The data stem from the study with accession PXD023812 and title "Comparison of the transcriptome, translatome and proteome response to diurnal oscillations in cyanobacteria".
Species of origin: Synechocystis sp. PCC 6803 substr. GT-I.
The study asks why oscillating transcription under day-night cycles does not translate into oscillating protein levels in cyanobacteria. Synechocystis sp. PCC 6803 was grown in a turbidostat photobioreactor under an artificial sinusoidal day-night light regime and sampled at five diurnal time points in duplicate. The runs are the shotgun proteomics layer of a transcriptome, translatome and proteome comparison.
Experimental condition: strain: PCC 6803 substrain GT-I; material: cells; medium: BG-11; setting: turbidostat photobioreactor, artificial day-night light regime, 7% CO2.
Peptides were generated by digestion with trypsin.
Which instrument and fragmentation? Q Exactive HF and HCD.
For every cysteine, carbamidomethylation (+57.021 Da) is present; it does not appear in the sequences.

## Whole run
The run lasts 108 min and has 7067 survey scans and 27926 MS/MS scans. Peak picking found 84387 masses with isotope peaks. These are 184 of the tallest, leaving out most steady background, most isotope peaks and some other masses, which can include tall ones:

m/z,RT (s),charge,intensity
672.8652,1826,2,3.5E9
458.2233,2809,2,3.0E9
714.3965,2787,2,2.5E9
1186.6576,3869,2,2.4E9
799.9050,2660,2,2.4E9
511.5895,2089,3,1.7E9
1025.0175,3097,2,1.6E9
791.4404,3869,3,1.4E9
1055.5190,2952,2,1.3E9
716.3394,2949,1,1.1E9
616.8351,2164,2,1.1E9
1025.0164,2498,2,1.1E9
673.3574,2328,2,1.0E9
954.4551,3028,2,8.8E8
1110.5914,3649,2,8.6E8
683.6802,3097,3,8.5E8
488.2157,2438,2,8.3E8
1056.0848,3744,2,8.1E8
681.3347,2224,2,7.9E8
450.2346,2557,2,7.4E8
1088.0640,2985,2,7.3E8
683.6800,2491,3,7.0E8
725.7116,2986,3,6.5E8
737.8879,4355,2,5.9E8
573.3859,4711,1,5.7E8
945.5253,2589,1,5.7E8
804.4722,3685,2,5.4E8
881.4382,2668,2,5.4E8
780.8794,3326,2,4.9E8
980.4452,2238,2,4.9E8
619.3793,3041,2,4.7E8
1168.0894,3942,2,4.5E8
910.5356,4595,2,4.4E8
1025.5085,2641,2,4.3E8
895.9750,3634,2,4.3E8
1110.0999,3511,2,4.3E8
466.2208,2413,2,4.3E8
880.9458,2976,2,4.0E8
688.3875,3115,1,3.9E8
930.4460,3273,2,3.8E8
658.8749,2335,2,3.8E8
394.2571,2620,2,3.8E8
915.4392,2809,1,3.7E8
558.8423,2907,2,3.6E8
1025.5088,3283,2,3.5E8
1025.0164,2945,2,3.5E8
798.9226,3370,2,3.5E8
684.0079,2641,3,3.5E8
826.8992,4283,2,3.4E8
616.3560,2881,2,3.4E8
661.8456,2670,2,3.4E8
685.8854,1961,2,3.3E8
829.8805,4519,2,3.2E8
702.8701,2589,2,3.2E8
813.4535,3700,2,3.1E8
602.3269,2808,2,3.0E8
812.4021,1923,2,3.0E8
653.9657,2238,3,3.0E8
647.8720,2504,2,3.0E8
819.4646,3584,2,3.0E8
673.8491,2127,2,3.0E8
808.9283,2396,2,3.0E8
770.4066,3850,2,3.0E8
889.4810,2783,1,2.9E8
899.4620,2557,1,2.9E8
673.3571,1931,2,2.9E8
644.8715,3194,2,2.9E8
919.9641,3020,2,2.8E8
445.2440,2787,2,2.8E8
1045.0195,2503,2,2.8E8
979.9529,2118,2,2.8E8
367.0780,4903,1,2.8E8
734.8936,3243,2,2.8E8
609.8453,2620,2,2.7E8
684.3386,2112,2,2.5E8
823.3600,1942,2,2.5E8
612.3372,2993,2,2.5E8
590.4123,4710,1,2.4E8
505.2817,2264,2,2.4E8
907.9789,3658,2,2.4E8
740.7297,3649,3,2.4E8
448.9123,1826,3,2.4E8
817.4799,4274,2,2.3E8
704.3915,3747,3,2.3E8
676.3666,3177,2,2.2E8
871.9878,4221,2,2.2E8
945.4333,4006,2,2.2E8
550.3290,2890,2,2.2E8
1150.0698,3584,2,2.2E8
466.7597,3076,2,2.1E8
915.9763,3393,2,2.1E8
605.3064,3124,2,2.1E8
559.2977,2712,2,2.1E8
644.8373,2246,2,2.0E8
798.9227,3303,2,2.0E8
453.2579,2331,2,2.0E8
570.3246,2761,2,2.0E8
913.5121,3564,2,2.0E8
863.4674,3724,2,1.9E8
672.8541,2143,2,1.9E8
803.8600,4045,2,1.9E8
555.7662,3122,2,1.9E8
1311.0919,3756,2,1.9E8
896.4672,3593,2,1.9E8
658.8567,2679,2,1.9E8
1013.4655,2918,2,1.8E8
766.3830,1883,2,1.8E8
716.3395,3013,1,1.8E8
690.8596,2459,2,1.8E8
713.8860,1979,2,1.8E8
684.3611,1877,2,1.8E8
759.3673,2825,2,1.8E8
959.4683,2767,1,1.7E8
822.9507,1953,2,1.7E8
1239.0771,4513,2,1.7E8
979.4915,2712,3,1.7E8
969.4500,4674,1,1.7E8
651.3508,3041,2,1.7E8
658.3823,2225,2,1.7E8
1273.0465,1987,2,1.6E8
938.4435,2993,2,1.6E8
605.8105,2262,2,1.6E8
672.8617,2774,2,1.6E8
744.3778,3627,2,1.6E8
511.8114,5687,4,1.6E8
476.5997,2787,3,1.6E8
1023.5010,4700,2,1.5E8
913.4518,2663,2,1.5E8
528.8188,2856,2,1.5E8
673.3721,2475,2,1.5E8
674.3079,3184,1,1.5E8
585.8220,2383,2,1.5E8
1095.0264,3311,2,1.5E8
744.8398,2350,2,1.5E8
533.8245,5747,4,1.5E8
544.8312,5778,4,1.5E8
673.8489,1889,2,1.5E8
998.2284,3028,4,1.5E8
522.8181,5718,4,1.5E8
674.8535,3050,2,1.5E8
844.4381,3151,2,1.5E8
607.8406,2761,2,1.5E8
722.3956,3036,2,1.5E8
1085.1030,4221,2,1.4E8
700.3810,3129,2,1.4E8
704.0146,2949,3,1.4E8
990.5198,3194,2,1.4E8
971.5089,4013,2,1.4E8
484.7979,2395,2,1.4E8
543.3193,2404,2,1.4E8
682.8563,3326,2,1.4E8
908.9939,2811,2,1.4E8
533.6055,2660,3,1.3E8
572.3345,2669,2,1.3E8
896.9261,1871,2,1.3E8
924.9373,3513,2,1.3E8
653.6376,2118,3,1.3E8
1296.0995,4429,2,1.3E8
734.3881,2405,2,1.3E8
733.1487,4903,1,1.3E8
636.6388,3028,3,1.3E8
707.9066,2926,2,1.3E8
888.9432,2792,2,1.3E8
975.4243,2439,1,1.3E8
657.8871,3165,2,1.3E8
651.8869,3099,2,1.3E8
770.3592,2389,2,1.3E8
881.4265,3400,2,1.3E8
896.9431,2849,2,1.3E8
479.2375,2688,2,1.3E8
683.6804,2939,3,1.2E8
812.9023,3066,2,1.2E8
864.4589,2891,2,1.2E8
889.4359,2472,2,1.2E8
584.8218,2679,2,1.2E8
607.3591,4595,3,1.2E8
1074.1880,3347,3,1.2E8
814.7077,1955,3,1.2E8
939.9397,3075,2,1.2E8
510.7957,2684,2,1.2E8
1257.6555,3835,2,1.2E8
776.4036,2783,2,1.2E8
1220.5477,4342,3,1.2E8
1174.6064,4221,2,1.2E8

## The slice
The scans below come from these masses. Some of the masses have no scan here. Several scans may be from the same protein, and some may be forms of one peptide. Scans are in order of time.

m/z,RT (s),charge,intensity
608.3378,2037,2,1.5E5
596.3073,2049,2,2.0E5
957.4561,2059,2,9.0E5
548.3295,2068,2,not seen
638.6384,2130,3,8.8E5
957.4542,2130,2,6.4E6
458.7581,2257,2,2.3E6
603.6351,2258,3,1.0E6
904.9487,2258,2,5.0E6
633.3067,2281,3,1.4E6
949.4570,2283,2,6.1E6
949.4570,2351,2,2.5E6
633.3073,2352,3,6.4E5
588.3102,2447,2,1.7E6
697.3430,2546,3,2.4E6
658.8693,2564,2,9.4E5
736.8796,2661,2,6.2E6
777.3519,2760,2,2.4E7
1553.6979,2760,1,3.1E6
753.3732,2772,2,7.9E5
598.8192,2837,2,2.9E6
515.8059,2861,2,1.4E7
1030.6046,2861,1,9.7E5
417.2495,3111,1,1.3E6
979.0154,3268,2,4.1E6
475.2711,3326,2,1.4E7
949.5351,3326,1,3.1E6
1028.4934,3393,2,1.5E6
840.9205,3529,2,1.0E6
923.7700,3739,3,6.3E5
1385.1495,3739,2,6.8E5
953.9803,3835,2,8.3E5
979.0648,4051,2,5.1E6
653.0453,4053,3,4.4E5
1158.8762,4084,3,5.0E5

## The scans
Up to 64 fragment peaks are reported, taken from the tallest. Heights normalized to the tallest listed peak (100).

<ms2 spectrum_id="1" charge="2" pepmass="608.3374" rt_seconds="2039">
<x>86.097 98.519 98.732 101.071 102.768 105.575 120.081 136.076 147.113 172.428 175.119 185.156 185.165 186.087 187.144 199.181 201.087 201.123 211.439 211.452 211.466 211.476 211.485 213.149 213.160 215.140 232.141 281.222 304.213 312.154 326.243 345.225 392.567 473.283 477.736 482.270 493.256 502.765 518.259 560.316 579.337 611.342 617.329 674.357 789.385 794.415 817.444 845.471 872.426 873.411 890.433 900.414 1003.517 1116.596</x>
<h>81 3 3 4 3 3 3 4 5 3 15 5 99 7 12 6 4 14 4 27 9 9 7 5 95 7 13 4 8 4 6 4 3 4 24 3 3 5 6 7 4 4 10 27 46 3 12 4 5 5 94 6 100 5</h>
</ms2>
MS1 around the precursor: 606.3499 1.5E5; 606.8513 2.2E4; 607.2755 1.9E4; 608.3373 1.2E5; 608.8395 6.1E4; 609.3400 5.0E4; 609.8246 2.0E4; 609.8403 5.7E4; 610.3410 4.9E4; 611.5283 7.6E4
Rank 1: VLLTDNSQIGR (99%)
Fragment matches: L/I immonium = 86.097 | Q immonium = 101.071 | y1 = 175.119 | a2 = 185.165 | LT-CO internal = 187.144 | b2 = 213.160 | LT internal = 215.140 | y2 = 232.141 | b3 = 326.243 | y3 = 345.225 | y4 = 473.283 | y9-H2O++ = 493.256 | y5 = 560.316 | y6 = 674.357 | y7 = 789.385 | y8-H2O = 872.426 | y8-NH3 = 873.411 | y8 = 890.433 | y9 = 1003.517 | y10 = 1116.596

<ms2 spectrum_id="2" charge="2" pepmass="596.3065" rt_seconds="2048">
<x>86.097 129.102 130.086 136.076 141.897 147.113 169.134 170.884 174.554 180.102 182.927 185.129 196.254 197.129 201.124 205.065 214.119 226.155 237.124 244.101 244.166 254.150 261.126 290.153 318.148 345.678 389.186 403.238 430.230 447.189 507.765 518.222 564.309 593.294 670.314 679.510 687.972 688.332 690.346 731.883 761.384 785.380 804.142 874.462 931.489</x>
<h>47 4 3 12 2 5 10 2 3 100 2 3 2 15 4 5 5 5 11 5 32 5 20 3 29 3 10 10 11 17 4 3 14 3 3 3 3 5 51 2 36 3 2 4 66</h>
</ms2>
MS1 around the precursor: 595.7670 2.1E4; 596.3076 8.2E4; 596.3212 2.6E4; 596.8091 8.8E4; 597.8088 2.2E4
Rank 1: LM(ox)GLAPYGEPK (99%)
Fragment matches: L/I immonium = 86.097 | y1-H2O = 129.102 | y1-NH3 = 130.086 | Y immonium = 136.076 | y1 = 147.113 | LA internal = 185.129 | b2-CH4SO = 197.129 | M(ox)G internal = 205.065 | y2-H2O = 226.155 | y2 = 244.166 | b3-CH4SO = 254.150 | b2 = 261.126 | a3 = 290.153 | b3 = 318.148 | y6++ = 345.678 | M(ox)GLA internal = 389.186 | y4 = 430.230 | PYGE internal = 447.189 | precursor-CH4SO++ = 564.309 | y5 = 593.294 | y6 = 690.346 | y7 = 761.384 | y8 = 874.462 | y9 = 931.489

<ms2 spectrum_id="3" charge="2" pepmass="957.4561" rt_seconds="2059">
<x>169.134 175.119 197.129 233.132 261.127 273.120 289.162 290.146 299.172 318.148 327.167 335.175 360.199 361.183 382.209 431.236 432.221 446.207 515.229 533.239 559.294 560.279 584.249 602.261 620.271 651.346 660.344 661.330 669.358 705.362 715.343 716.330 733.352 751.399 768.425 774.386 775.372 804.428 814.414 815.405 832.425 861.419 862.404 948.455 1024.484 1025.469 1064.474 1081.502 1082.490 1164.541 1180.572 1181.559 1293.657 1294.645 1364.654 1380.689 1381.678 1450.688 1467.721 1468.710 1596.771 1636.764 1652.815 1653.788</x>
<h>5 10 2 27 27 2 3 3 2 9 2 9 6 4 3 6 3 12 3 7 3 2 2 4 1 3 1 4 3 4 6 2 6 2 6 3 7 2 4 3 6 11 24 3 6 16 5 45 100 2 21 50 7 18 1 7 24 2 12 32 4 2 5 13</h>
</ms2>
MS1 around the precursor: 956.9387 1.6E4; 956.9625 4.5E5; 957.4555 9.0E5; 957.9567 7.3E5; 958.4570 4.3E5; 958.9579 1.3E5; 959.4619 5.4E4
Rank 1: M(ox)LGQSSLVGYSNTQAAN(deam)R (60%); M(ox)LGQSSLVGYSN(deam)TQAANR (25%); M(ox)LGQSSLVGYSNTQ(deam)AANR (10%)
Localization is not certain.
Fragment matches under the best match: y1 = 175.119 | b2-CH4SO = 197.129 | a2 = 233.132 | b2 = 261.127 | y2-NH3 = 273.120 | y2 = 290.146 | LGQ internal = 299.172 | b3 = 318.148 | y3 = 361.183 | b4-CH4SO = 382.209 | y4 = 432.221 | b4 = 446.207 | b5-H2O = 515.229 | b5 = 533.239 | y5 = 560.279 | b6-H2O = 602.261 | b6 = 620.271 | y6 = 661.330 | b7-CH4SO = 669.358 | a7 = 705.362 | b7-H2O = 715.343 | b7-NH3 = 716.330 | b7 = 733.352 | b8-CH4SO = 768.425 | y7 = 775.372 | a8 = 804.428 | b8-H2O = 814.414 | b8-NH3 = 815.405 | b8 = 832.425 | y8 = 862.404 | precursor-H2O++ = 948.455 | y9 = 1025.469 | y10-H2O = 1064.474 | y10 = 1082.490 | y11-NH3 = 1164.541 | y11 = 1181.559 | y12 = 1294.645 | y13-NH3 = 1364.654 | y13 = 1381.678 | y14-H2O = 1450.688 | y14 = 1468.710 | y15 = 1596.771 | y16-NH3 = 1636.764 | y16 = 1653.788

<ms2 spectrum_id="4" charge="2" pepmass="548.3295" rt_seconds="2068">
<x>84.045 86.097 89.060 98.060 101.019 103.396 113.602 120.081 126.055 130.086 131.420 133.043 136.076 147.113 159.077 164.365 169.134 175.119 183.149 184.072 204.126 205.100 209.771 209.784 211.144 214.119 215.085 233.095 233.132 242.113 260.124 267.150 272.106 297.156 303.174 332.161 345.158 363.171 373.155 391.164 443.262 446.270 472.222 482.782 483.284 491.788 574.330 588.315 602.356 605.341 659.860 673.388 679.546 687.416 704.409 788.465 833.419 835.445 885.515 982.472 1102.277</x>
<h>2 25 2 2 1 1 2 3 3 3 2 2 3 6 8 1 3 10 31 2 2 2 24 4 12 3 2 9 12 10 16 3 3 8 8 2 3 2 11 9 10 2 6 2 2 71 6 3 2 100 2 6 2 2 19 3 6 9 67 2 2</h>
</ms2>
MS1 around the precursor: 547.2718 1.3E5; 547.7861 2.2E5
Rank 1: LPPTLQATVR (99%)
Fragment matches: Q-NH3 immonium = 84.045 | L/I immonium = 86.097 | y1 = 175.119 | a2 = 183.149 | b2 = 211.144 | y8++ = 443.262 | y4 = 446.270 | y9-H2O++ = 482.782 | y9-H2O++ isotope = 483.284 | y9++ = 491.788 | y5 = 574.330 | y6 = 687.416 | y7 = 788.465 | y8 = 885.515

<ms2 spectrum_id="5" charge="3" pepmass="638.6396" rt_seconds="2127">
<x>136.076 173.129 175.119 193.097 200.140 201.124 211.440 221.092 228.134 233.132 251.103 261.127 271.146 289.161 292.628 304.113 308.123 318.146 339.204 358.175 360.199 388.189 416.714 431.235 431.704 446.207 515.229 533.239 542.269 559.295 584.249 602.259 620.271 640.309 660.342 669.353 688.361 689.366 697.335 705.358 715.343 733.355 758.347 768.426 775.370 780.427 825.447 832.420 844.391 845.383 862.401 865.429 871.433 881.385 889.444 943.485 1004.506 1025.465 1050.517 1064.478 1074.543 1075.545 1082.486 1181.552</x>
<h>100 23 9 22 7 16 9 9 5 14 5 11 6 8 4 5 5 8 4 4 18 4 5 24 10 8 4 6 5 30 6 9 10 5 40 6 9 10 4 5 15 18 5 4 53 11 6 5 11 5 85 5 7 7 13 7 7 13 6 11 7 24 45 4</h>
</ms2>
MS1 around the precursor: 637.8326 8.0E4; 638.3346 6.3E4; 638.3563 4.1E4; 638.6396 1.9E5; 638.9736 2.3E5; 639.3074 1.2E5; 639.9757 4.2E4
Rank 1: M(ox)LGQSSLVGYSN(deam)TQAANR (99%)
Fragment matches: Y immonium = 136.076 | SL-CO internal = 173.129 | y1 = 175.119 | GY-CO internal = 193.097 | SL internal = 201.124 | GY internal = 221.092 | a2 = 233.132 | YS internal = 251.103 | b2 = 261.127 | y2 = 289.161 | SN(deam)T internal = 304.113 | GYS internal = 308.123 | b3 = 318.146 | y3 = 360.199 | y7++ = 388.189 | y4 = 431.235 | y8++ = 431.704 | b4 = 446.207 | b5-H2O = 515.229 | b5 = 533.239 | y5-NH3 = 542.269 | y5 = 559.295 | b6-H2O = 602.259 | b6 = 620.271 | y6 = 660.342 | b7-CH4SO = 669.353 | a7 = 705.358 | b7-H2O = 715.343 | b7 = 733.355 | y7-NH3 = 758.347 | b8-CH4SO = 768.426 | y7 = 775.370 | b9-CH4SO = 825.447 | b8 = 832.420 | y8-H2O = 844.391 | y8 = 862.401 | b9-H2O = 871.433 | b9 = 889.444 | y9 = 1025.465 | y10-H2O = 1064.478 | b11-CH4SO = 1075.545 | y10 = 1082.486 | y11 = 1181.552

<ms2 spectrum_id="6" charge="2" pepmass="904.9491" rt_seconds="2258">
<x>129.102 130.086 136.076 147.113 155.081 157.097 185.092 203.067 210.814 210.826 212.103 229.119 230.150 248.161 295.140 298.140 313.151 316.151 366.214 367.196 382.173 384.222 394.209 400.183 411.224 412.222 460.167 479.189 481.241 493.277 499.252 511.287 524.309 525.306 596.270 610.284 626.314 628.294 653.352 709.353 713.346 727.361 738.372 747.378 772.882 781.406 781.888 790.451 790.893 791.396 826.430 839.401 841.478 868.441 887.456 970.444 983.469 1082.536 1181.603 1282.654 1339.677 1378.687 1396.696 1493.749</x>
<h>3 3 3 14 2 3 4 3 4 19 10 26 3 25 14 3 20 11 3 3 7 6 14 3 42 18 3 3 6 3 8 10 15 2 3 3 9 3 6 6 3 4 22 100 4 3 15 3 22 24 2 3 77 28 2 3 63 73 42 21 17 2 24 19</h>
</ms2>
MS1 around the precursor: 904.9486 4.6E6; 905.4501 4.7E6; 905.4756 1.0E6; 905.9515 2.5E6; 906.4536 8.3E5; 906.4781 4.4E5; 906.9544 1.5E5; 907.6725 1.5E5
Rank 1: IDSPGGTVVDSQEIYTK (99%)
Fragment matches: y1-H2O = 129.102 | y1-NH3 = 130.086 | Y immonium = 136.076 | y1 = 147.113 | PG internal = 155.081 | SP-CO internal = 157.097 | SP internal = 185.092 | DS internal = 203.067 | PGG internal = 212.103 | b2 = 229.119 | y2-H2O = 230.150 | y2 = 248.161 | b3-H2O = 298.140 | PGGT internal = 313.151 | b3 = 316.151 | y3 = 411.224 | PGGTV internal = 412.222 | DSQE internal = 460.167 | PGGTVV internal = 511.287 | y4 = 524.309 | b7-H2O = 610.284 | b7 = 628.294 | y5 = 653.352 | b8-H2O = 709.353 | b8 = 727.361 | y14-H2O++ = 738.372 | y14++ = 747.378 | y6 = 781.406 | y15-H2O++ = 781.888 | y15++ = 790.893 | y15++ isotope = 791.396 | b9 = 826.430 | y16-H2O++ = 839.401 | y7 = 868.441 | y8 = 983.469 | y9 = 1082.536 | y10 = 1181.603 | y11 = 1282.654 | y12 = 1339.677 | y13-H2O = 1378.687 | y13 = 1396.696 | y14 = 1493.749

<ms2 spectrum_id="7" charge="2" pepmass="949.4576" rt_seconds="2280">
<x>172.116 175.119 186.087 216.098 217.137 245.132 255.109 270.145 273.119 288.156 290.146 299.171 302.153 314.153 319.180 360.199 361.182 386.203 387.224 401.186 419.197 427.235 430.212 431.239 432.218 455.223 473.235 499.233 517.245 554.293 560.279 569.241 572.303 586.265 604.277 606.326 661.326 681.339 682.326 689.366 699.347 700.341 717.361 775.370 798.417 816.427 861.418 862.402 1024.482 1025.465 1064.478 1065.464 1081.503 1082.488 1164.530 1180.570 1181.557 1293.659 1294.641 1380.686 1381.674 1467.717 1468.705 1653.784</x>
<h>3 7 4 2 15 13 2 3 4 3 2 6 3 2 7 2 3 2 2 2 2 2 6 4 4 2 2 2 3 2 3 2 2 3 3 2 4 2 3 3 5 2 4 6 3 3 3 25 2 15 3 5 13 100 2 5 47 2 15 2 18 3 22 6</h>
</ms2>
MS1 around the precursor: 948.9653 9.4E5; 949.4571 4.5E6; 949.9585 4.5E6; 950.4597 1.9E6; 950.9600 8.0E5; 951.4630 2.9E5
Compared with scan 5, the neutral mass is about 16.00 Da lighter. The peaks in common include scan 5's y1, y7, y8, y9, y10 and y11. Shifted by that mass: scan 5's b2 to 245.132, b3 to 302.153, b4 to 430.212, b5 to 517.245, b6 to 604.277.
Rank 1: MLGQSSLVGYSNTQAAN(deam)R (98%)
Fragment matches: y1 = 175.119 | GQ internal = 186.087 | QS internal = 216.098 | a2 = 217.137 | b2 = 245.132 | SSL-H2O internal = 270.145 | y2-NH3 = 273.119 | SSL internal = 288.156 | y2 = 290.146 | LGQ internal = 299.171 | b3 = 302.153 | y3 = 361.182 | LGQS internal = 386.203 | SSLV internal = 387.224 | b4 = 430.212 | y4 = 432.218 | b5-H2O = 499.233 | b5 = 517.245 | y5 = 560.279 | b6-H2O = 586.265 | b6 = 604.277 | y6 = 661.326 | a7 = 689.366 | b7-H2O = 699.347 | b7-NH3 = 700.341 | b7 = 717.361 | y7 = 775.370 | b8-H2O = 798.417 | b8 = 816.427 | y8 = 862.402 | y9 = 1025.465 | y10-H2O = 1064.478 | y10-NH3 = 1065.464 | y10 = 1082.488 | y11-NH3 = 1164.530 | y11 = 1181.557 | y12 = 1294.641 | y13 = 1381.674 | y14 = 1468.705 | y16 = 1653.784

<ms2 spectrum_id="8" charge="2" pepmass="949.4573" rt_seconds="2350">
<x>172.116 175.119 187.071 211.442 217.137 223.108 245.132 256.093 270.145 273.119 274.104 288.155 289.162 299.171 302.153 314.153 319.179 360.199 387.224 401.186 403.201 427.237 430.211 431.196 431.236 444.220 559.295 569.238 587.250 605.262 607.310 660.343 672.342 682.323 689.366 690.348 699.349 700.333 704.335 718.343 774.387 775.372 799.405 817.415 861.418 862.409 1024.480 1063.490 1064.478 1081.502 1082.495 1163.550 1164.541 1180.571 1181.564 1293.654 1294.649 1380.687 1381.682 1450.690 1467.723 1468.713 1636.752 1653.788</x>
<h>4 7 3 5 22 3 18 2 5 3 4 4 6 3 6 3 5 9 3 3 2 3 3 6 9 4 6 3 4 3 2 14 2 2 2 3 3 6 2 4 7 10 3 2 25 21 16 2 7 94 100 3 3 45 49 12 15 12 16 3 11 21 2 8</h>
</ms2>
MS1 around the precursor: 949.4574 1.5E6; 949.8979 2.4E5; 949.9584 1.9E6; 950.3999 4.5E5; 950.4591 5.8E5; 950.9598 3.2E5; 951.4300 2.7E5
Same precursor as scan 7. A modification may sit on another residue here, which would move the fragments between the two sites. The peaks in common include scan 7's b2, b3, y1 and y16.
Rank 1: MLGQ(deam)SSLVGYSNTQAANR (95%)
Fragment matches: y1 = 175.119 | GQ(deam) internal = 187.071 | a2 = 217.137 | b2 = 245.132 | GQ(deam)S-H2O internal = 256.093 | SSL-H2O internal = 270.145 | GQ(deam)S internal = 274.104 | SSL internal = 288.155 | y2 = 289.162 | b3 = 302.153 | y3 = 360.199 | SSLV internal = 387.224 | a4 = 403.201 | b4 = 431.196 | y4 = 431.236 | y5 = 559.295 | b6-H2O = 587.250 | b6 = 605.262 | y6 = 660.343 | a7 = 690.348 | b7-H2O = 700.333 | b7 = 718.343 | y7 = 774.387 | b8-H2O = 799.405 | b8 = 817.415 | y8 = 861.418 | y9 = 1024.480 | y10-H2O = 1063.490 | y10-NH3 = 1064.478 | y10 = 1081.502 | y11-NH3 = 1163.550 | y11 = 1180.571 | y12 = 1293.654 | y12 isotope = 1294.649 | y13 = 1380.687 | y13 isotope = 1381.682 | y14-NH3 = 1450.690 | y14 = 1467.723 | y16-NH3 = 1636.752 | y16 = 1653.788

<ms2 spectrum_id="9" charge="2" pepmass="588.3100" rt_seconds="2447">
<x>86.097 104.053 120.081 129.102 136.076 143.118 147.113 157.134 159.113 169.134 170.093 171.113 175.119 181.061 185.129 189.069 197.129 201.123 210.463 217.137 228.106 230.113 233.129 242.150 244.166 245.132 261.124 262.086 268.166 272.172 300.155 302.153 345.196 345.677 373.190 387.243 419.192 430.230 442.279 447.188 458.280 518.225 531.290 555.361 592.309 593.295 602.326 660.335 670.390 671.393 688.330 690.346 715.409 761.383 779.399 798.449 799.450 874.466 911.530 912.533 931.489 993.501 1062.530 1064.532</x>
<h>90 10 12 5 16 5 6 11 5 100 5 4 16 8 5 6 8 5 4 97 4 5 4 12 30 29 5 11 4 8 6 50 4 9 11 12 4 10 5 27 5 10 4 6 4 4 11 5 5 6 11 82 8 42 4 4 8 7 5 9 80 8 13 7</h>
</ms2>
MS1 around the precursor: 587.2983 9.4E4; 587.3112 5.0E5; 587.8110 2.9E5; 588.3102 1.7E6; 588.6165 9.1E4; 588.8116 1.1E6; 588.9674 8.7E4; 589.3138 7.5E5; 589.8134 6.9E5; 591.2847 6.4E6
Relative to scan 2, this peptide measures about 15.99 Da lighter. Shared peaks include that scan's y2, y4, y5, y6, y6++, y7, y8 and y9. Moved by the same mass: that scan's b2 to 245.132, b3 to 302.153.
Rank 1: LMGLAPYGEPK (99%)
Fragment matches: L/I immonium = 86.097 | M immonium = 104.053 | y1-H2O = 129.102 | Y immonium = 136.076 | GL-CO internal = 143.118 | y1 = 147.113 | LA-CO internal = 157.134 | GL internal = 171.113 | LA internal = 185.129 | MG internal = 189.069 | a2 = 217.137 | PY-CO internal = 233.129 | GLA internal = 242.150 | y2 = 244.166 | b2 = 245.132 | PY internal = 261.124 | b3 = 302.153 | y6++ = 345.677 | MGLA internal = 373.190 | y4 = 430.230 | PYGE internal = 447.188 | y5 = 593.295 | y6 = 690.346 | y7 = 761.383 | y8 = 874.466 | y9 = 931.489 | y10 = 1062.530

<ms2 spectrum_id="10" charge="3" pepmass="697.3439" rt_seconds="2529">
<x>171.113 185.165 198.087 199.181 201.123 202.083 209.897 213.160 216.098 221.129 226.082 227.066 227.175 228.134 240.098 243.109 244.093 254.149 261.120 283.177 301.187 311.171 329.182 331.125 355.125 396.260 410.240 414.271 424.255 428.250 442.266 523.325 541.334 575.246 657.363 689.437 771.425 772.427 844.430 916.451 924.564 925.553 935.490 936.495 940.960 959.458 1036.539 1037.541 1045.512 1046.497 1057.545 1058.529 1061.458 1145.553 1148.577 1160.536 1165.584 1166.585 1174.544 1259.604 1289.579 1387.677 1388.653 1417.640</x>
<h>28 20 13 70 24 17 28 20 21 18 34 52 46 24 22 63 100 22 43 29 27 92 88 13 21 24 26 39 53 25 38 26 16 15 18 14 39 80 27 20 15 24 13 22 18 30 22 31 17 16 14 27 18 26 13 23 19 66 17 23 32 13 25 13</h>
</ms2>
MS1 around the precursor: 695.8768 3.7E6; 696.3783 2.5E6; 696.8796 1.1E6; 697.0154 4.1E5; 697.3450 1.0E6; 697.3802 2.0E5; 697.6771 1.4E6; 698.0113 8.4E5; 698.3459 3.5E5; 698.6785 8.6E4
Rank 1: LGGTIVN(deam)IRPYQADSNEQN (30%); LGGTIVNIRPYQ(deam)ADSNEQN (25%); LGGTIVNIRPYQADSN(deam)EQN (20%); something unlisted (25%)
Localization is not certain.
Fragment matches under the best match: b2 = 171.113 | GGT-H2O internal = 198.087 | GGT internal = 216.098 | b3 = 228.134 | y2-H2O = 243.109 | y2-NH3 = 244.093 | y2 = 261.120 | a4 = 301.187 | b4-H2O = 311.171 | b4 = 329.182 | SNE internal = 331.125 | a5 = 414.271 | b5-H2O = 424.255 | b5 = 442.266 | b6-H2O = 523.325 | b6 = 541.334 | PYQAD internal = 575.246 | b12++ = 657.363 | b9 = 925.553 | precursor++ = 1045.512 | y12-NH3 = 1417.640

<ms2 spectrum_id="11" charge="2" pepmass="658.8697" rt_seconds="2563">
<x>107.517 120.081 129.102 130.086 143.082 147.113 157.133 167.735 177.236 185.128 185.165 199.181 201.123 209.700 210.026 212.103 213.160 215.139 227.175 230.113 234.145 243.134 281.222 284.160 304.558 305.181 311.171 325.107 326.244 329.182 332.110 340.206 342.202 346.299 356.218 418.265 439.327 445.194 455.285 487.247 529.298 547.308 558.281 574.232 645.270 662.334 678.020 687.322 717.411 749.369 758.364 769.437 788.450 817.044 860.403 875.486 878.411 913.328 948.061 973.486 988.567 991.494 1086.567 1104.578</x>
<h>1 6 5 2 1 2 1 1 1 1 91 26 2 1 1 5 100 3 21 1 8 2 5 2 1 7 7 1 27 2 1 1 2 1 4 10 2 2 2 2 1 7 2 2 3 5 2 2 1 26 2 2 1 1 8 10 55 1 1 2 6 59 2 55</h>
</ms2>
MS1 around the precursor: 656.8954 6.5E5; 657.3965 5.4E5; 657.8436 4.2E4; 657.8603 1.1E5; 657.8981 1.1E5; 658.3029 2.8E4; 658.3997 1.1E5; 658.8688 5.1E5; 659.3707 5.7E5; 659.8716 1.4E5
Rank 1: VIILESDELASK (99%)
Fragment matches: y1-H2O = 129.102 | y1-NH3 = 130.086 | y1 = 147.113 | LA-CO internal = 157.133 | LA internal = 185.128 | a2 = 185.165 | II-CO internal = 199.181 | b2 = 213.160 | LE-CO internal = 215.139 | II internal = 227.175 | y2 = 234.145 | LE internal = 243.134 | y3 = 305.181 | b3 = 326.244 | ESD internal = 332.110 | ILE internal = 356.218 | y4 = 418.265 | b4 = 439.327 | LESD internal = 445.194 | y9-H2O++ = 487.247 | y5-H2O = 529.298 | y5 = 547.308 | y6 = 662.334 | y7 = 749.369 | y8-H2O = 860.403 | y8 = 878.411 | y9-H2O = 973.486 | y9 = 991.494 | y10-H2O = 1086.567 | y10 = 1104.578

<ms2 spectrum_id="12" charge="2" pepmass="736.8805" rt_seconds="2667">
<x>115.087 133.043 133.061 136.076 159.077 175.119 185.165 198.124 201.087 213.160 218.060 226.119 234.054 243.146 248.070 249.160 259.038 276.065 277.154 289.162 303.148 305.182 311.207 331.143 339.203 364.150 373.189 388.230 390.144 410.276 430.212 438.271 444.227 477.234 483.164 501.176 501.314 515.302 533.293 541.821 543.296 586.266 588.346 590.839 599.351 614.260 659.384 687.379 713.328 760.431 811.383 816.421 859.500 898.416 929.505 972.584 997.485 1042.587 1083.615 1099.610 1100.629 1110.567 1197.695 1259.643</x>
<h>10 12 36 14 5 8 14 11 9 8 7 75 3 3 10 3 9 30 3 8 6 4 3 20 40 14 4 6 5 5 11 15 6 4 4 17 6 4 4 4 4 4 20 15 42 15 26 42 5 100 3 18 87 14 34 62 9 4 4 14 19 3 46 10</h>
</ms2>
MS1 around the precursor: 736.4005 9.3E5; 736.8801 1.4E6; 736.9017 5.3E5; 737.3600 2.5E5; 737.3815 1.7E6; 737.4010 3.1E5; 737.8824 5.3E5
Rank 1: DCPQLVTASLVNR (99%)
Fragment matches: C(cam) immonium = 133.043 | AS internal = 159.077 | y1 = 175.119 | LV-CO internal = 185.165 | PQ-CO internal = 198.124 | LV internal = 213.160 | PQ internal = 226.119 | a2 = 248.070 | b2 = 276.065 | y2 = 289.162 | PQL internal = 339.203 | y3 = 388.230 | PQLV internal = 438.271 | b4-H2O = 483.164 | b4 = 501.176 | y4 = 501.314 | y10-H2O++ = 541.821 | a5 = 586.266 | y5 = 588.346 | y11-NH3++ = 590.839 | y11++ = 599.351 | b5 = 614.260 | y6 = 659.384 | b6 = 713.328 | y7 = 760.431 | y8 = 859.500 | y9 = 972.584 | y10-NH3 = 1083.615 | y11 = 1197.695

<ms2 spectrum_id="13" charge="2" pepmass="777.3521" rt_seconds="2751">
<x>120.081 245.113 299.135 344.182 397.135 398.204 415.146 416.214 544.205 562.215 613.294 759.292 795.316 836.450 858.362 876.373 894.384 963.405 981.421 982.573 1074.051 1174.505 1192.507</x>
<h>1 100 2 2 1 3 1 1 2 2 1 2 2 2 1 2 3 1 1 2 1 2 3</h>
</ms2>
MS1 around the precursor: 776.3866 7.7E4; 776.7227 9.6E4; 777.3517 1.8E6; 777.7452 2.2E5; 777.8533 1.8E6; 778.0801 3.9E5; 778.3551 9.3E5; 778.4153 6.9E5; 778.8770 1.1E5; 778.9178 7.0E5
Rank 1: ETDSFGSAVSGATVPE (90%)
Fragment matches: F immonium = 120.081 | y2 = 245.113 | y3 = 344.182 | b4-H2O = 415.146 | b5-H2O = 562.215 | b8 = 795.316 | b9-H2O = 876.373 | b9 = 894.384 | b10-H2O = 963.405 | b10 = 981.421 | b13-H2O = 1192.507

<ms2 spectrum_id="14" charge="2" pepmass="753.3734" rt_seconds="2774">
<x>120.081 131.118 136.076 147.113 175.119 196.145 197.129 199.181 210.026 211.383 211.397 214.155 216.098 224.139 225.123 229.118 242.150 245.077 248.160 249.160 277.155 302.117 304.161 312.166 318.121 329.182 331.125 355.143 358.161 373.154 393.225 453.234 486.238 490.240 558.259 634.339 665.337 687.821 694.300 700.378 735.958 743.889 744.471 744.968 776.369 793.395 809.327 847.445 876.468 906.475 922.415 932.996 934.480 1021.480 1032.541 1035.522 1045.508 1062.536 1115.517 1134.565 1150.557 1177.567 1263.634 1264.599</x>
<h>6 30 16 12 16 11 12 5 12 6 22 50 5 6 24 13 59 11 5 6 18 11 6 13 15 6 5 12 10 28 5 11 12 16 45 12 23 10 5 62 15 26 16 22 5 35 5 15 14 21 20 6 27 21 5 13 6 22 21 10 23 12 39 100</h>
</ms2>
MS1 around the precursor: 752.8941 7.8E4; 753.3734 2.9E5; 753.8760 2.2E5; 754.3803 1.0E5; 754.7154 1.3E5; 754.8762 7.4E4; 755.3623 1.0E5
Rank 1: LQSDQSFPIWER (99%)
Fragment matches: F immonium = 120.081 | y1 = 175.119 | a2 = 214.155 | b2-H2O = 224.139 | b2-NH3 = 225.123 | b2 = 242.150 | y2 = 304.161 | b3 = 329.182 | QSD internal = 331.125 | y3 = 490.240 | y11-H2O++ = 687.821 | y5 = 700.378 | y6 = 847.445 | y7 = 934.480 | y8-NH3 = 1045.508 | y8 = 1062.536 | y9 = 1177.567 | y10 = 1264.599

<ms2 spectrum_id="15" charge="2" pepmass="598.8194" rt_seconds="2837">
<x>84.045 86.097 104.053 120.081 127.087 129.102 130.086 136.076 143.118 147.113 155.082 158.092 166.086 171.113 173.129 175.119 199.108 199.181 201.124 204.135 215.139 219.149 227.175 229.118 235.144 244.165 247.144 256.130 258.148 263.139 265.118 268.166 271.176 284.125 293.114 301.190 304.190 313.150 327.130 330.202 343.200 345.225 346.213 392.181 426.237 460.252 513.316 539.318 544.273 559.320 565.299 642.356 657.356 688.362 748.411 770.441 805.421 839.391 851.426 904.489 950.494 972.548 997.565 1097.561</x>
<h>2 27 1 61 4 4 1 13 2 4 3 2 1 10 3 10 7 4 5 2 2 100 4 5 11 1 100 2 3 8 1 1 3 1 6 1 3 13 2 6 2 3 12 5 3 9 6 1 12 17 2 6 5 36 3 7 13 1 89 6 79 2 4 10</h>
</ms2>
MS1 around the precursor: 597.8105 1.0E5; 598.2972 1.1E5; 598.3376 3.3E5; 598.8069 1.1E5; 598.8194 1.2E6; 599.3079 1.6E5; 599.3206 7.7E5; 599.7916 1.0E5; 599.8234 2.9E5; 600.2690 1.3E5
Rank 1: VFVYEVS(fo)GLR (90%)
Fragment matches: E-H2O immonium = 84.045 | L/I immonium = 86.097 | F immonium = 120.081 | Y immonium = 136.076 | GL-CO internal = 143.118 | y1-NH3 = 158.092 | GL internal = 171.113 | y1 = 175.119 | EV-CO internal = 201.124 | a2 = 219.149 | EV internal = 229.118 | VY-CO internal = 235.144 | b2 = 247.144 | VY internal = 263.139 | YE-CO internal = 265.118 | y2-NH3 = 271.176 | YE internal = 293.114 | y3 = 345.225 | b3 = 346.213 | VYE internal = 392.181 | y4 = 460.252 | y5 = 559.320 | y6 = 688.362 | y7 = 851.426 | y8 = 950.494 | y9 = 1097.561

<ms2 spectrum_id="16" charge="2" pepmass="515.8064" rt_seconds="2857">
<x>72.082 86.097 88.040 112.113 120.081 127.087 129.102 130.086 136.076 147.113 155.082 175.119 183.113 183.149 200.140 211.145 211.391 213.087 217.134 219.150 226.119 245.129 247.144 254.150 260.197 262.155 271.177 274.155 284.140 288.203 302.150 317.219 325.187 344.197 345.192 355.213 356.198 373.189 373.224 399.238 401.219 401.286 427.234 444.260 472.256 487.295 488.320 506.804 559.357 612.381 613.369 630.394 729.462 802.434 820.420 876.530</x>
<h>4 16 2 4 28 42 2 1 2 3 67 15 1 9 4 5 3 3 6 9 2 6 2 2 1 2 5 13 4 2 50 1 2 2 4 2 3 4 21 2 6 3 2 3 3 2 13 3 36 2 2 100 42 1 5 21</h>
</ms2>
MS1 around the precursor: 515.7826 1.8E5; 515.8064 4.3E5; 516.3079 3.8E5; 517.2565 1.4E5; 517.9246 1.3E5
Rank 1: GPFVAASLLR (99%)
Fragment matches: V immonium = 72.082 | L/I immonium = 86.097 | F immonium = 120.081 | a2 = 127.087 | b2 = 155.082 | y1 = 175.119 | PF-CO internal = 217.134 | FV-CO internal = 219.150 | PF internal = 245.129 | FV internal = 247.144 | y2-NH3 = 271.177 | a3 = 274.155 | b3-H2O = 284.140 | y2 = 288.203 | b3 = 302.150 | PFV internal = 344.197 | a4 = 373.224 | b4 = 401.219 | y3 = 401.286 | a5 = 444.260 | b5 = 472.256 | y9++ = 487.295 | y4 = 488.320 | precursor-H2O++ = 506.804 | y5 = 559.357 | y6-H2O = 612.381 | y6-NH3 = 613.369 | y6 = 630.394 | y7 = 729.462 | y8 = 876.530

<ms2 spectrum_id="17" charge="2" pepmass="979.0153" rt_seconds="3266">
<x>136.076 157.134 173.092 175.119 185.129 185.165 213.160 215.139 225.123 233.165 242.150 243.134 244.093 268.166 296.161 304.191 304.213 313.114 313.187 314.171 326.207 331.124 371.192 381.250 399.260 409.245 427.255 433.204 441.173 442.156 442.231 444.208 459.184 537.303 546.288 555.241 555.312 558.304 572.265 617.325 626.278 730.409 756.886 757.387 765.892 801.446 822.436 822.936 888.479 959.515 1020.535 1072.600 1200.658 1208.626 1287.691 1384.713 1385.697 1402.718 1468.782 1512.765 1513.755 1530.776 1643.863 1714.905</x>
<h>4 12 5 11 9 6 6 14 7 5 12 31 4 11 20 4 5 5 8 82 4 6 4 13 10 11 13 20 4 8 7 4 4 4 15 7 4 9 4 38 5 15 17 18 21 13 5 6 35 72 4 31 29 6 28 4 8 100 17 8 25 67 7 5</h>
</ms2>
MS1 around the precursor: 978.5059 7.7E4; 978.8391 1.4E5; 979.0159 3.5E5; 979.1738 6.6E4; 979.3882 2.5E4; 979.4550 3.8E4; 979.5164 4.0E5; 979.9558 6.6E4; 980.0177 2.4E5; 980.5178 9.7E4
Rank 1: ELAIQN(deam)SQIASAIALEER (99%)
Fragment matches: LA-CO internal = 157.134 | y1 = 175.119 | LA internal = 185.129 | a2 = 215.139 | b2-H2O = 225.123 | IQ internal = 242.150 | b2 = 243.134 | QN(deam) internal = 244.093 | b3-H2O = 296.161 | QN(deam)S-H2O internal = 313.114 | AIQ internal = 313.187 | b3 = 314.171 | QN(deam)S internal = 331.124 | a4 = 399.260 | b4-H2O = 409.245 | b4 = 427.255 | y3 = 433.204 | IQN(deam)S internal = 444.208 | QN(deam)SQ internal = 459.184 | b5-H2O = 537.303 | y4 = 546.288 | b5 = 555.312 | y5 = 617.325 | y6 = 730.409 | y14-H2O++ = 756.886 | y14-H2O++ isotope = 757.387 | y14++ = 765.892 | y7 = 801.446 | y15++ = 822.436 | y15++ isotope = 822.936 | y8 = 888.479 | y9 = 959.515 | y10 = 1072.600 | y11 = 1200.658 | y12 = 1287.691 | y13-H2O = 1384.713 | y13-NH3 = 1385.697 | y13 = 1402.718 | y14-H2O = 1512.765 | y14-NH3 = 1513.755 | y14 = 1530.776 | y15 = 1643.863 | y16 = 1714.905

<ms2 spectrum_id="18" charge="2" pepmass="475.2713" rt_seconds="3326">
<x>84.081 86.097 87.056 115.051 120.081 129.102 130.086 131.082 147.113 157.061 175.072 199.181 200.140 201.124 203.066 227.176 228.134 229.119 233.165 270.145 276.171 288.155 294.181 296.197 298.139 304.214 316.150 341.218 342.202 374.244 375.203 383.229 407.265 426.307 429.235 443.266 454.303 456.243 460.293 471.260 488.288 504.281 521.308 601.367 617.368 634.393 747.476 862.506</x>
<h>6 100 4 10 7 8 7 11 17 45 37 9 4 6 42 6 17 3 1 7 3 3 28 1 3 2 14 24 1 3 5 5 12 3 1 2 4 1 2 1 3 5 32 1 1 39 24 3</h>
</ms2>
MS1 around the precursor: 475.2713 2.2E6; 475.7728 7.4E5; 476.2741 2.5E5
Rank 1: SDLLNLFK (99%)
Fragment matches: K-NH3 immonium = 84.081 | L/I immonium = 86.097 | N immonium = 87.056 | F immonium = 120.081 | y1-H2O = 129.102 | y1-NH3 = 130.086 | y1 = 147.113 | a2 = 175.072 | LL-CO internal = 199.181 | LN-CO internal = 200.140 | DL-CO internal = 201.124 | b2 = 203.066 | LL internal = 227.176 | LN internal = 228.134 | DL internal = 229.119 | y2-H2O = 276.171 | a3 = 288.155 | y2 = 294.181 | b3-H2O = 298.139 | b3 = 316.150 | LLN internal = 341.218 | DLL internal = 342.202 | y6++ = 374.244 | NLF internal = 375.203 | y3 = 407.265 | b4 = 429.235 | LLNL internal = 454.303 | DLLN internal = 456.243 | LNLF internal = 488.288 | y4-NH3 = 504.281 | y4 = 521.308 | y5-NH3 = 617.368 | y5 = 634.393 | y6 = 747.476 | y7 = 862.506

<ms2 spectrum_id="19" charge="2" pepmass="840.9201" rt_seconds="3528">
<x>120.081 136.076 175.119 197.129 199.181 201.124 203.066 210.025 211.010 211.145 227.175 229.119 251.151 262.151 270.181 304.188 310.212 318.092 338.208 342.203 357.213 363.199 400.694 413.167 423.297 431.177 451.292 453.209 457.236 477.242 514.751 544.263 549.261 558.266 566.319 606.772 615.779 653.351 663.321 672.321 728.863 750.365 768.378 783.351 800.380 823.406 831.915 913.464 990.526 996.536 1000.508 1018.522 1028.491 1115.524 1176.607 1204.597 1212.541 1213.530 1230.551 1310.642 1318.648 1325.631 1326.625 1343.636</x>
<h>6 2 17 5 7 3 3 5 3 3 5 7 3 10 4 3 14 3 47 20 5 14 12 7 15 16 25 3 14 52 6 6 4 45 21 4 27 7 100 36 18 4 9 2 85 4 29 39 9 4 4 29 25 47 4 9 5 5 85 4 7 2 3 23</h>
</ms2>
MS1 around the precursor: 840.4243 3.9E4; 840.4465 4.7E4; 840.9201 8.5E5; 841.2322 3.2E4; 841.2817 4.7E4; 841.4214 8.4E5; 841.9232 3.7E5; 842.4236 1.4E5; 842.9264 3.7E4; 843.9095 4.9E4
Rank 1: (pyro)-QLLLDSDLHWNTSR (99%)
Fragment matches: y1 = 175.119 | a2 = 197.129 | LL-CO internal = 199.181 | LD-CO internal = 201.124 | DS internal = 203.066 | LL internal = 227.175 | LD internal = 229.119 | LH internal = 251.151 | y2 = 262.151 | a3 = 310.212 | DSD internal = 318.092 | b3 = 338.208 | LLD internal = 342.203 | y3 = 363.199 | a4 = 423.297 | LDSD internal = 431.177 | b4 = 451.292 | SDLH internal = 453.209 | y7++ = 457.236 | y4 = 477.242 | y8++ = 514.751 | y9-H2O++ = 549.261 | y9++ = 558.266 | b5 = 566.319 | y10-H2O++ = 606.772 | y10++ = 615.779 | b6 = 653.351 | y5 = 663.321 | y11++ = 672.321 | y12++ = 728.863 | b7-H2O = 750.365 | b7 = 768.378 | y6-NH3 = 783.351 | y6 = 800.380 | precursor-H2O++ = 831.915 | y7 = 913.464 | a9 = 990.526 | b9-H2O = 1000.508 | b9 = 1018.522 | y8 = 1028.491 | y9 = 1115.524 | a10 = 1176.607 | b10 = 1204.597 | y10-H2O = 1212.541 | y10-NH3 = 1213.530 | y10 = 1230.551 | b11 = 1318.648 | y11-H2O = 1325.631 | y11 = 1343.636

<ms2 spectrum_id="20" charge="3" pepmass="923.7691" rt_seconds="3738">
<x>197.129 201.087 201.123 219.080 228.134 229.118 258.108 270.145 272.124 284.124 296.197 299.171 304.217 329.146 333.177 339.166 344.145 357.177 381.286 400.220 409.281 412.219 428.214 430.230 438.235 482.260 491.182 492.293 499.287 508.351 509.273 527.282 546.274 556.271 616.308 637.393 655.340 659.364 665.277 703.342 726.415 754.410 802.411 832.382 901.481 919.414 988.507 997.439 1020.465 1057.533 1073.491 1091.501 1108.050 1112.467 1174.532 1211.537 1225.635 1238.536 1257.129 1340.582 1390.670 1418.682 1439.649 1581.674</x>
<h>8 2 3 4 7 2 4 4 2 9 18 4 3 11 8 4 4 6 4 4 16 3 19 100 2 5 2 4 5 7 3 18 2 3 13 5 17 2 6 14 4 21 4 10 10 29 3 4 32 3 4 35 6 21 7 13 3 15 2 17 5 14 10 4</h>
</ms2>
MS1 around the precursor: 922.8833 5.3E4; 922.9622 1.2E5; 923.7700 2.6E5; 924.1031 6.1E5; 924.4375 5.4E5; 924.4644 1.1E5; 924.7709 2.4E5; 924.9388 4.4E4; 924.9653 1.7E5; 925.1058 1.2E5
Rank 1: VGAEAVQVFSSLDDLM(ox)ATSESWPGEK (99%)
Fragment matches: AE internal = 201.087 | SL internal = 201.123 | M(ox)A internal = 219.080 | b3 = 228.134 | LD internal = 229.118 | GAE internal = 258.108 | AEA internal = 272.124 | PGE internal = 284.124 | AVQ internal = 299.171 | GAEA internal = 329.146 | y3 = 333.177 | b4-H2O = 339.166 | LDD internal = 344.145 | b4 = 357.177 | a5 = 400.220 | y4-H2O = 412.219 | b5 = 428.214 | y4 = 430.230 | DDLM(ox) internal = 491.182 | a6 = 499.287 | b6-H2O = 509.273 | b6 = 527.282 | y5 = 616.308 | b7 = 655.340 | y6 = 703.342 | a8 = 726.415 | b8 = 754.410 | y7 = 832.382 | b9 = 901.481 | y8 = 919.414 | b10 = 988.507 | y9 = 1020.465 | b11-H2O = 1057.533 | y10-H2O = 1073.491 | y10 = 1091.501 | y11-CH4SO = 1174.532 | y11 = 1238.536 | b14 = 1418.682 | y14 = 1581.674

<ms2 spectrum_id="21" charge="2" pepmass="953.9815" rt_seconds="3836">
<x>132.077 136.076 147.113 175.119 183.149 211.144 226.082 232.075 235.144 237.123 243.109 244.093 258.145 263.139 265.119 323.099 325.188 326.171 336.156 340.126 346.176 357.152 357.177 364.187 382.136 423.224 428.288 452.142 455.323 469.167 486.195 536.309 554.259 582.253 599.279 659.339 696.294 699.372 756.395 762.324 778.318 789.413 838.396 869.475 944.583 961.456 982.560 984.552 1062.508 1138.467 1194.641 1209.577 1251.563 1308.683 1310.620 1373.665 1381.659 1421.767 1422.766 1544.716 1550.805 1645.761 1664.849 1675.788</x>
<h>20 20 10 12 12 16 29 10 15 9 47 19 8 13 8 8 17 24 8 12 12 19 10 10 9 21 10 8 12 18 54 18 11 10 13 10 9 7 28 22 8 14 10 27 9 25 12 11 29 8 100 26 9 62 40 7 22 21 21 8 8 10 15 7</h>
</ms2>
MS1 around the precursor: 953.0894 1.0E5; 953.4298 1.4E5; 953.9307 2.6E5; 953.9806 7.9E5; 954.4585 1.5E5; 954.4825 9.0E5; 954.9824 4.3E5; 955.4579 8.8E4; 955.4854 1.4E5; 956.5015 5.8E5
Rank 1: NQNEINPDILGYIFEK (99%)
Fragment matches: Y immonium = 136.076 | y1 = 147.113 | b2-NH3 = 226.082 | b2 = 243.109 | NE internal = 244.093 | y2-H2O = 258.145 | INP internal = 325.188 | PDI internal = 326.171 | b3-NH3 = 340.126 | b3 = 357.152 | NEI internal = 357.177 | y3 = 423.224 | b4-NH3 = 469.167 | b4 = 486.195 | y4 = 536.309 | b5-NH3 = 582.253 | b5 = 599.279 | PDILGY internal = 659.339 | b6-NH3 = 696.294 | y5 = 699.372 | y6 = 756.395 | y7 = 869.475 | y8 = 982.560 | y10 = 1194.641 | y11 = 1308.683 | y12 = 1421.767 | y12 isotope = 1422.766 | y13 = 1550.805 | y14 = 1664.849

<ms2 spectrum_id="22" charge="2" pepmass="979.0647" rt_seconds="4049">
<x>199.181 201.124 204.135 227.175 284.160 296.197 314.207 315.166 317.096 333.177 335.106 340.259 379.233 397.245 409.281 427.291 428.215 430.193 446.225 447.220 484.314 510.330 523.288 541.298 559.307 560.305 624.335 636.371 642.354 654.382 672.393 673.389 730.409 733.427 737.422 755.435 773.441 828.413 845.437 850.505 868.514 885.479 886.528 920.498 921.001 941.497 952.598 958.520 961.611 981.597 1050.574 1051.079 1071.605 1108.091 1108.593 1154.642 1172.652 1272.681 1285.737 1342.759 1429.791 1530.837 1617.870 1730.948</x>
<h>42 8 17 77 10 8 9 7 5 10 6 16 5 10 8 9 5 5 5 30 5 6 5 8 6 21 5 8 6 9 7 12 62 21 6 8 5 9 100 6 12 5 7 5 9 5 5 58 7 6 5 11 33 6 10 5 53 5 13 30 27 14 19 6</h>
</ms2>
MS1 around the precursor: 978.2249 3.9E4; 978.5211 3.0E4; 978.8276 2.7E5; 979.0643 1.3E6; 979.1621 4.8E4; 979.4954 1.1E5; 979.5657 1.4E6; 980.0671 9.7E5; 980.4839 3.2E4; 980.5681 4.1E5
Rank 1: LLLSTSGLTLLN(deam)GLLNEGK (99%)
Fragment matches: a2 = 199.181 | LS internal = 201.124 | y2 = 204.135 | b2 = 227.175 | LLS-H2O internal = 296.197 | LLS internal = 314.207 | y3-H2O = 315.166 | y3 = 333.177 | b3 = 340.259 | b4-H2O = 409.281 | b4 = 427.291 | y4-NH3 = 430.193 | y4 = 447.220 | b5-H2O = 510.330 | y5 = 560.305 | b7-H2O = 654.382 | b7 = 672.393 | y6 = 673.389 | y7 = 730.409 | y8-NH3 = 828.413 | y8 = 845.437 | b9-H2O = 868.514 | b9 = 886.528 | y9-NH3 = 941.497 | y9 = 958.520 | b10-H2O = 981.597 | y10 = 1071.605 | y11-H2O = 1154.642 | y11 = 1172.652 | y12 = 1285.737 | y13 = 1342.759 | y14 = 1429.791 | y15 = 1530.837 | y16 = 1617.870 | y17 = 1730.948

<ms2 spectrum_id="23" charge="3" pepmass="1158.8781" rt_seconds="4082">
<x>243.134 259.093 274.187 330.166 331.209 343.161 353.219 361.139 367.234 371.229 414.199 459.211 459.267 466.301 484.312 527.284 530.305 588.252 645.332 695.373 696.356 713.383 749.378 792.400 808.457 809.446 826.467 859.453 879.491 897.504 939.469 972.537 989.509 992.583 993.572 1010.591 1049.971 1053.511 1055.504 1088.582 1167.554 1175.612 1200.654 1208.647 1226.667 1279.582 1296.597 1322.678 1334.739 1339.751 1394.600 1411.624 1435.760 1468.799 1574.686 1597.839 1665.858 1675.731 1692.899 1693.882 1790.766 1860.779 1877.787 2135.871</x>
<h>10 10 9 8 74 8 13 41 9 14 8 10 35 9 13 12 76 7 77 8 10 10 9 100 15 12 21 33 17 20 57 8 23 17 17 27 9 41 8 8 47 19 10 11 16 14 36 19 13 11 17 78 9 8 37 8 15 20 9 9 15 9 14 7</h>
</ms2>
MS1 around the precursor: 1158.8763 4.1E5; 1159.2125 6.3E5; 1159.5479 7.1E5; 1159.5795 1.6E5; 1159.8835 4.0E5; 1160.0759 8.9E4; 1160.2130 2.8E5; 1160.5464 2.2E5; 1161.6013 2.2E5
Rank 1: VGLTLNN(deam)IAISEIEESDTYDENNFFDAQGVR (55%); VGLTLN(deam)NIAISEIEESDTYDENNFFDAQGVR (45%)
Localization is not certain.
Fragment matches under the best match: EI internal = 243.134 | EE internal = 259.093 | y2 = 274.187 | ISE internal = 330.166 | y3 = 331.209 | LNN(deam) internal = 343.161 | b4-H2O = 353.219 | b4 = 371.229 | NN(deam)IA internal = 414.199 | SEIE internal = 459.211 | y4 = 459.267 | b5-H2O = 466.301 | b5 = 484.312 | y5 = 530.305 | y6 = 645.332 | b7-H2O = 695.373 | b7-NH3 = 696.356 | b7 = 713.383 | y7 = 792.400 | b8-H2O = 808.457 | b8-NH3 = 809.446 | b8 = 826.467 | b9-H2O = 879.491 | b9 = 897.504 | y8 = 939.469 | b10-H2O = 992.583 | b10 = 1010.591 | y9 = 1053.511 | y10 = 1167.554 | b12-H2O = 1208.647 | b12 = 1226.667 | y11-NH3 = 1279.582 | y11 = 1296.597 | b13 = 1339.751 | y12-NH3 = 1394.600 | y12 = 1411.624 | b14 = 1468.799 | y13 = 1574.686 | b15 = 1597.839 | y14 = 1675.731 | y15 = 1790.766 | y16-NH3 = 1860.779 | y16 = 1877.787 | y18 = 2135.871

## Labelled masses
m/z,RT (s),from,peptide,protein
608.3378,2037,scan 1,VLLTDNSQIGR,ams1
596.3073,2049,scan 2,LM(ox)GLAPYGEPK,sll1178
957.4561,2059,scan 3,M(ox)LGQSSLVGYSNTQAAN(deam)R (site uncertain),cpcD
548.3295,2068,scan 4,LPPTLQATVR,hisZ
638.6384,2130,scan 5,M(ox)LGQSSLVGYSN(deam)TQAANR,cpcD
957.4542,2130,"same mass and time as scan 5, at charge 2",M(ox)LGQSSLVGYSN(deam)TQAANR,cpcD
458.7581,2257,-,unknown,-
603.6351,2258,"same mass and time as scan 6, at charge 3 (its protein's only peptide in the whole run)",IDSPGGTVVDSQEIYTK,slr0021 (rests on one peptide)
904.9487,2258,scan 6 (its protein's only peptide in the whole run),IDSPGGTVVDSQEIYTK,slr0021 (rests on one peptide)
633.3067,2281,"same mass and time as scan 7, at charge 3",MLGQSSLVGYSNTQAAN(deam)R,cpcD
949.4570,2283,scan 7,MLGQSSLVGYSNTQAAN(deam)R,cpcD
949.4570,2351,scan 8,MLGQ(deam)SSLVGYSNTQAANR,cpcD
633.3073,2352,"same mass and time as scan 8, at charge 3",MLGQ(deam)SSLVGYSNTQAANR,cpcD
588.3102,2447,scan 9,LMGLAPYGEPK,sll1178
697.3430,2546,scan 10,LGGTIVN(deam)IRPYQADSNEQN (only a guess),"cpcD, if the peptide is right"
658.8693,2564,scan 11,VIILESDELASK,Ssr1114 protein (P74580)
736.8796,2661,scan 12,DCPQLVTASLVNR,comB
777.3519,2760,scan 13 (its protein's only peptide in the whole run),ETDSFGSAVSGATVPE,sll0108 (rests on one peptide)
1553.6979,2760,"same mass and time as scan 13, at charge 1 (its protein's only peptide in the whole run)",ETDSFGSAVSGATVPE,sll0108 (rests on one peptide)
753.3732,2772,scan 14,LQSDQSFPIWER,ams1
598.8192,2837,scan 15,VFVYEVS(fo)GLR,cpcD
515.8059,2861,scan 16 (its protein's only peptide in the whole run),GPFVAASLLR,rpsS (rests on one peptide)
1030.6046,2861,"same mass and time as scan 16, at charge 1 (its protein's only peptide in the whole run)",GPFVAASLLR,rpsS (rests on one peptide)
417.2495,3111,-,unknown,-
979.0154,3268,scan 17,ELAIQN(deam)SQIASAIALEER,sll1021
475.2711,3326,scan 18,SDLLNLFK,comB
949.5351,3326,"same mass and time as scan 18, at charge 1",SDLLNLFK,comB
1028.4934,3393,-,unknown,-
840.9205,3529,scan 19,(pyro)-QLLLDSDLHWNTSR,Ssr1114 protein (P74580)
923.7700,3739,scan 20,VGAEAVQVFSSLDDLM(ox)ATSESWPGEK,comB
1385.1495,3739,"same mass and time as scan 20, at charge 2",VGAEAVQVFSSLDDLM(ox)ATSESWPGEK,comB
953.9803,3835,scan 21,NQNEINPDILGYIFEK,site-specific DNA-methyltransferase (adenine-specific) (Q6YRV4)
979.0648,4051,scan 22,LLLSTSGLTLLN(deam)GLLNEGK,sll1021
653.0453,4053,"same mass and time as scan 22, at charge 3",LLLSTSGLTLLN(deam)GLLNEGK,sll1021
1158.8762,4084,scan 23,VGLTLNN(deam)IAISEIEESDTYDENNFFDAQGVR (site uncertain),sll1021

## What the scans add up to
- Scans 1 and 14: 2 peptides of Alpha-mannosidase (ams1, Q55528). These scans cover residues 123-133 and 485-496 of its 1042 residues.
- Scans 3, 5, 7, 8 and 15: 2 peptides of Phycobilisome 8.9 kDa linker polypeptide, phycocyanin-associated, rod (cpcD, P73202). These scans cover residues 1-28 of its 83 residues. Scan 10 may belong here too.
- Scans 11 and 19: 2 peptides of Ssr1114 protein (ssr1114, P74580). These scans cover residues 16-29 and 32-43 of its 86 residues.
- Scans 12, 18 and 20: 3 peptides of Probable 2-phosphosulfolactate phosphatase (comB, P73849). These scans cover residues 39-64, 114-126 and 193-200 of its 241 residues.
- Scans 17, 22 and 23: 3 peptides of Flotillin family inner membrane protein sll1021 (sll1021, P72929). These scans cover residues 231-261, 366-383 and 609-627 of its 673 residues.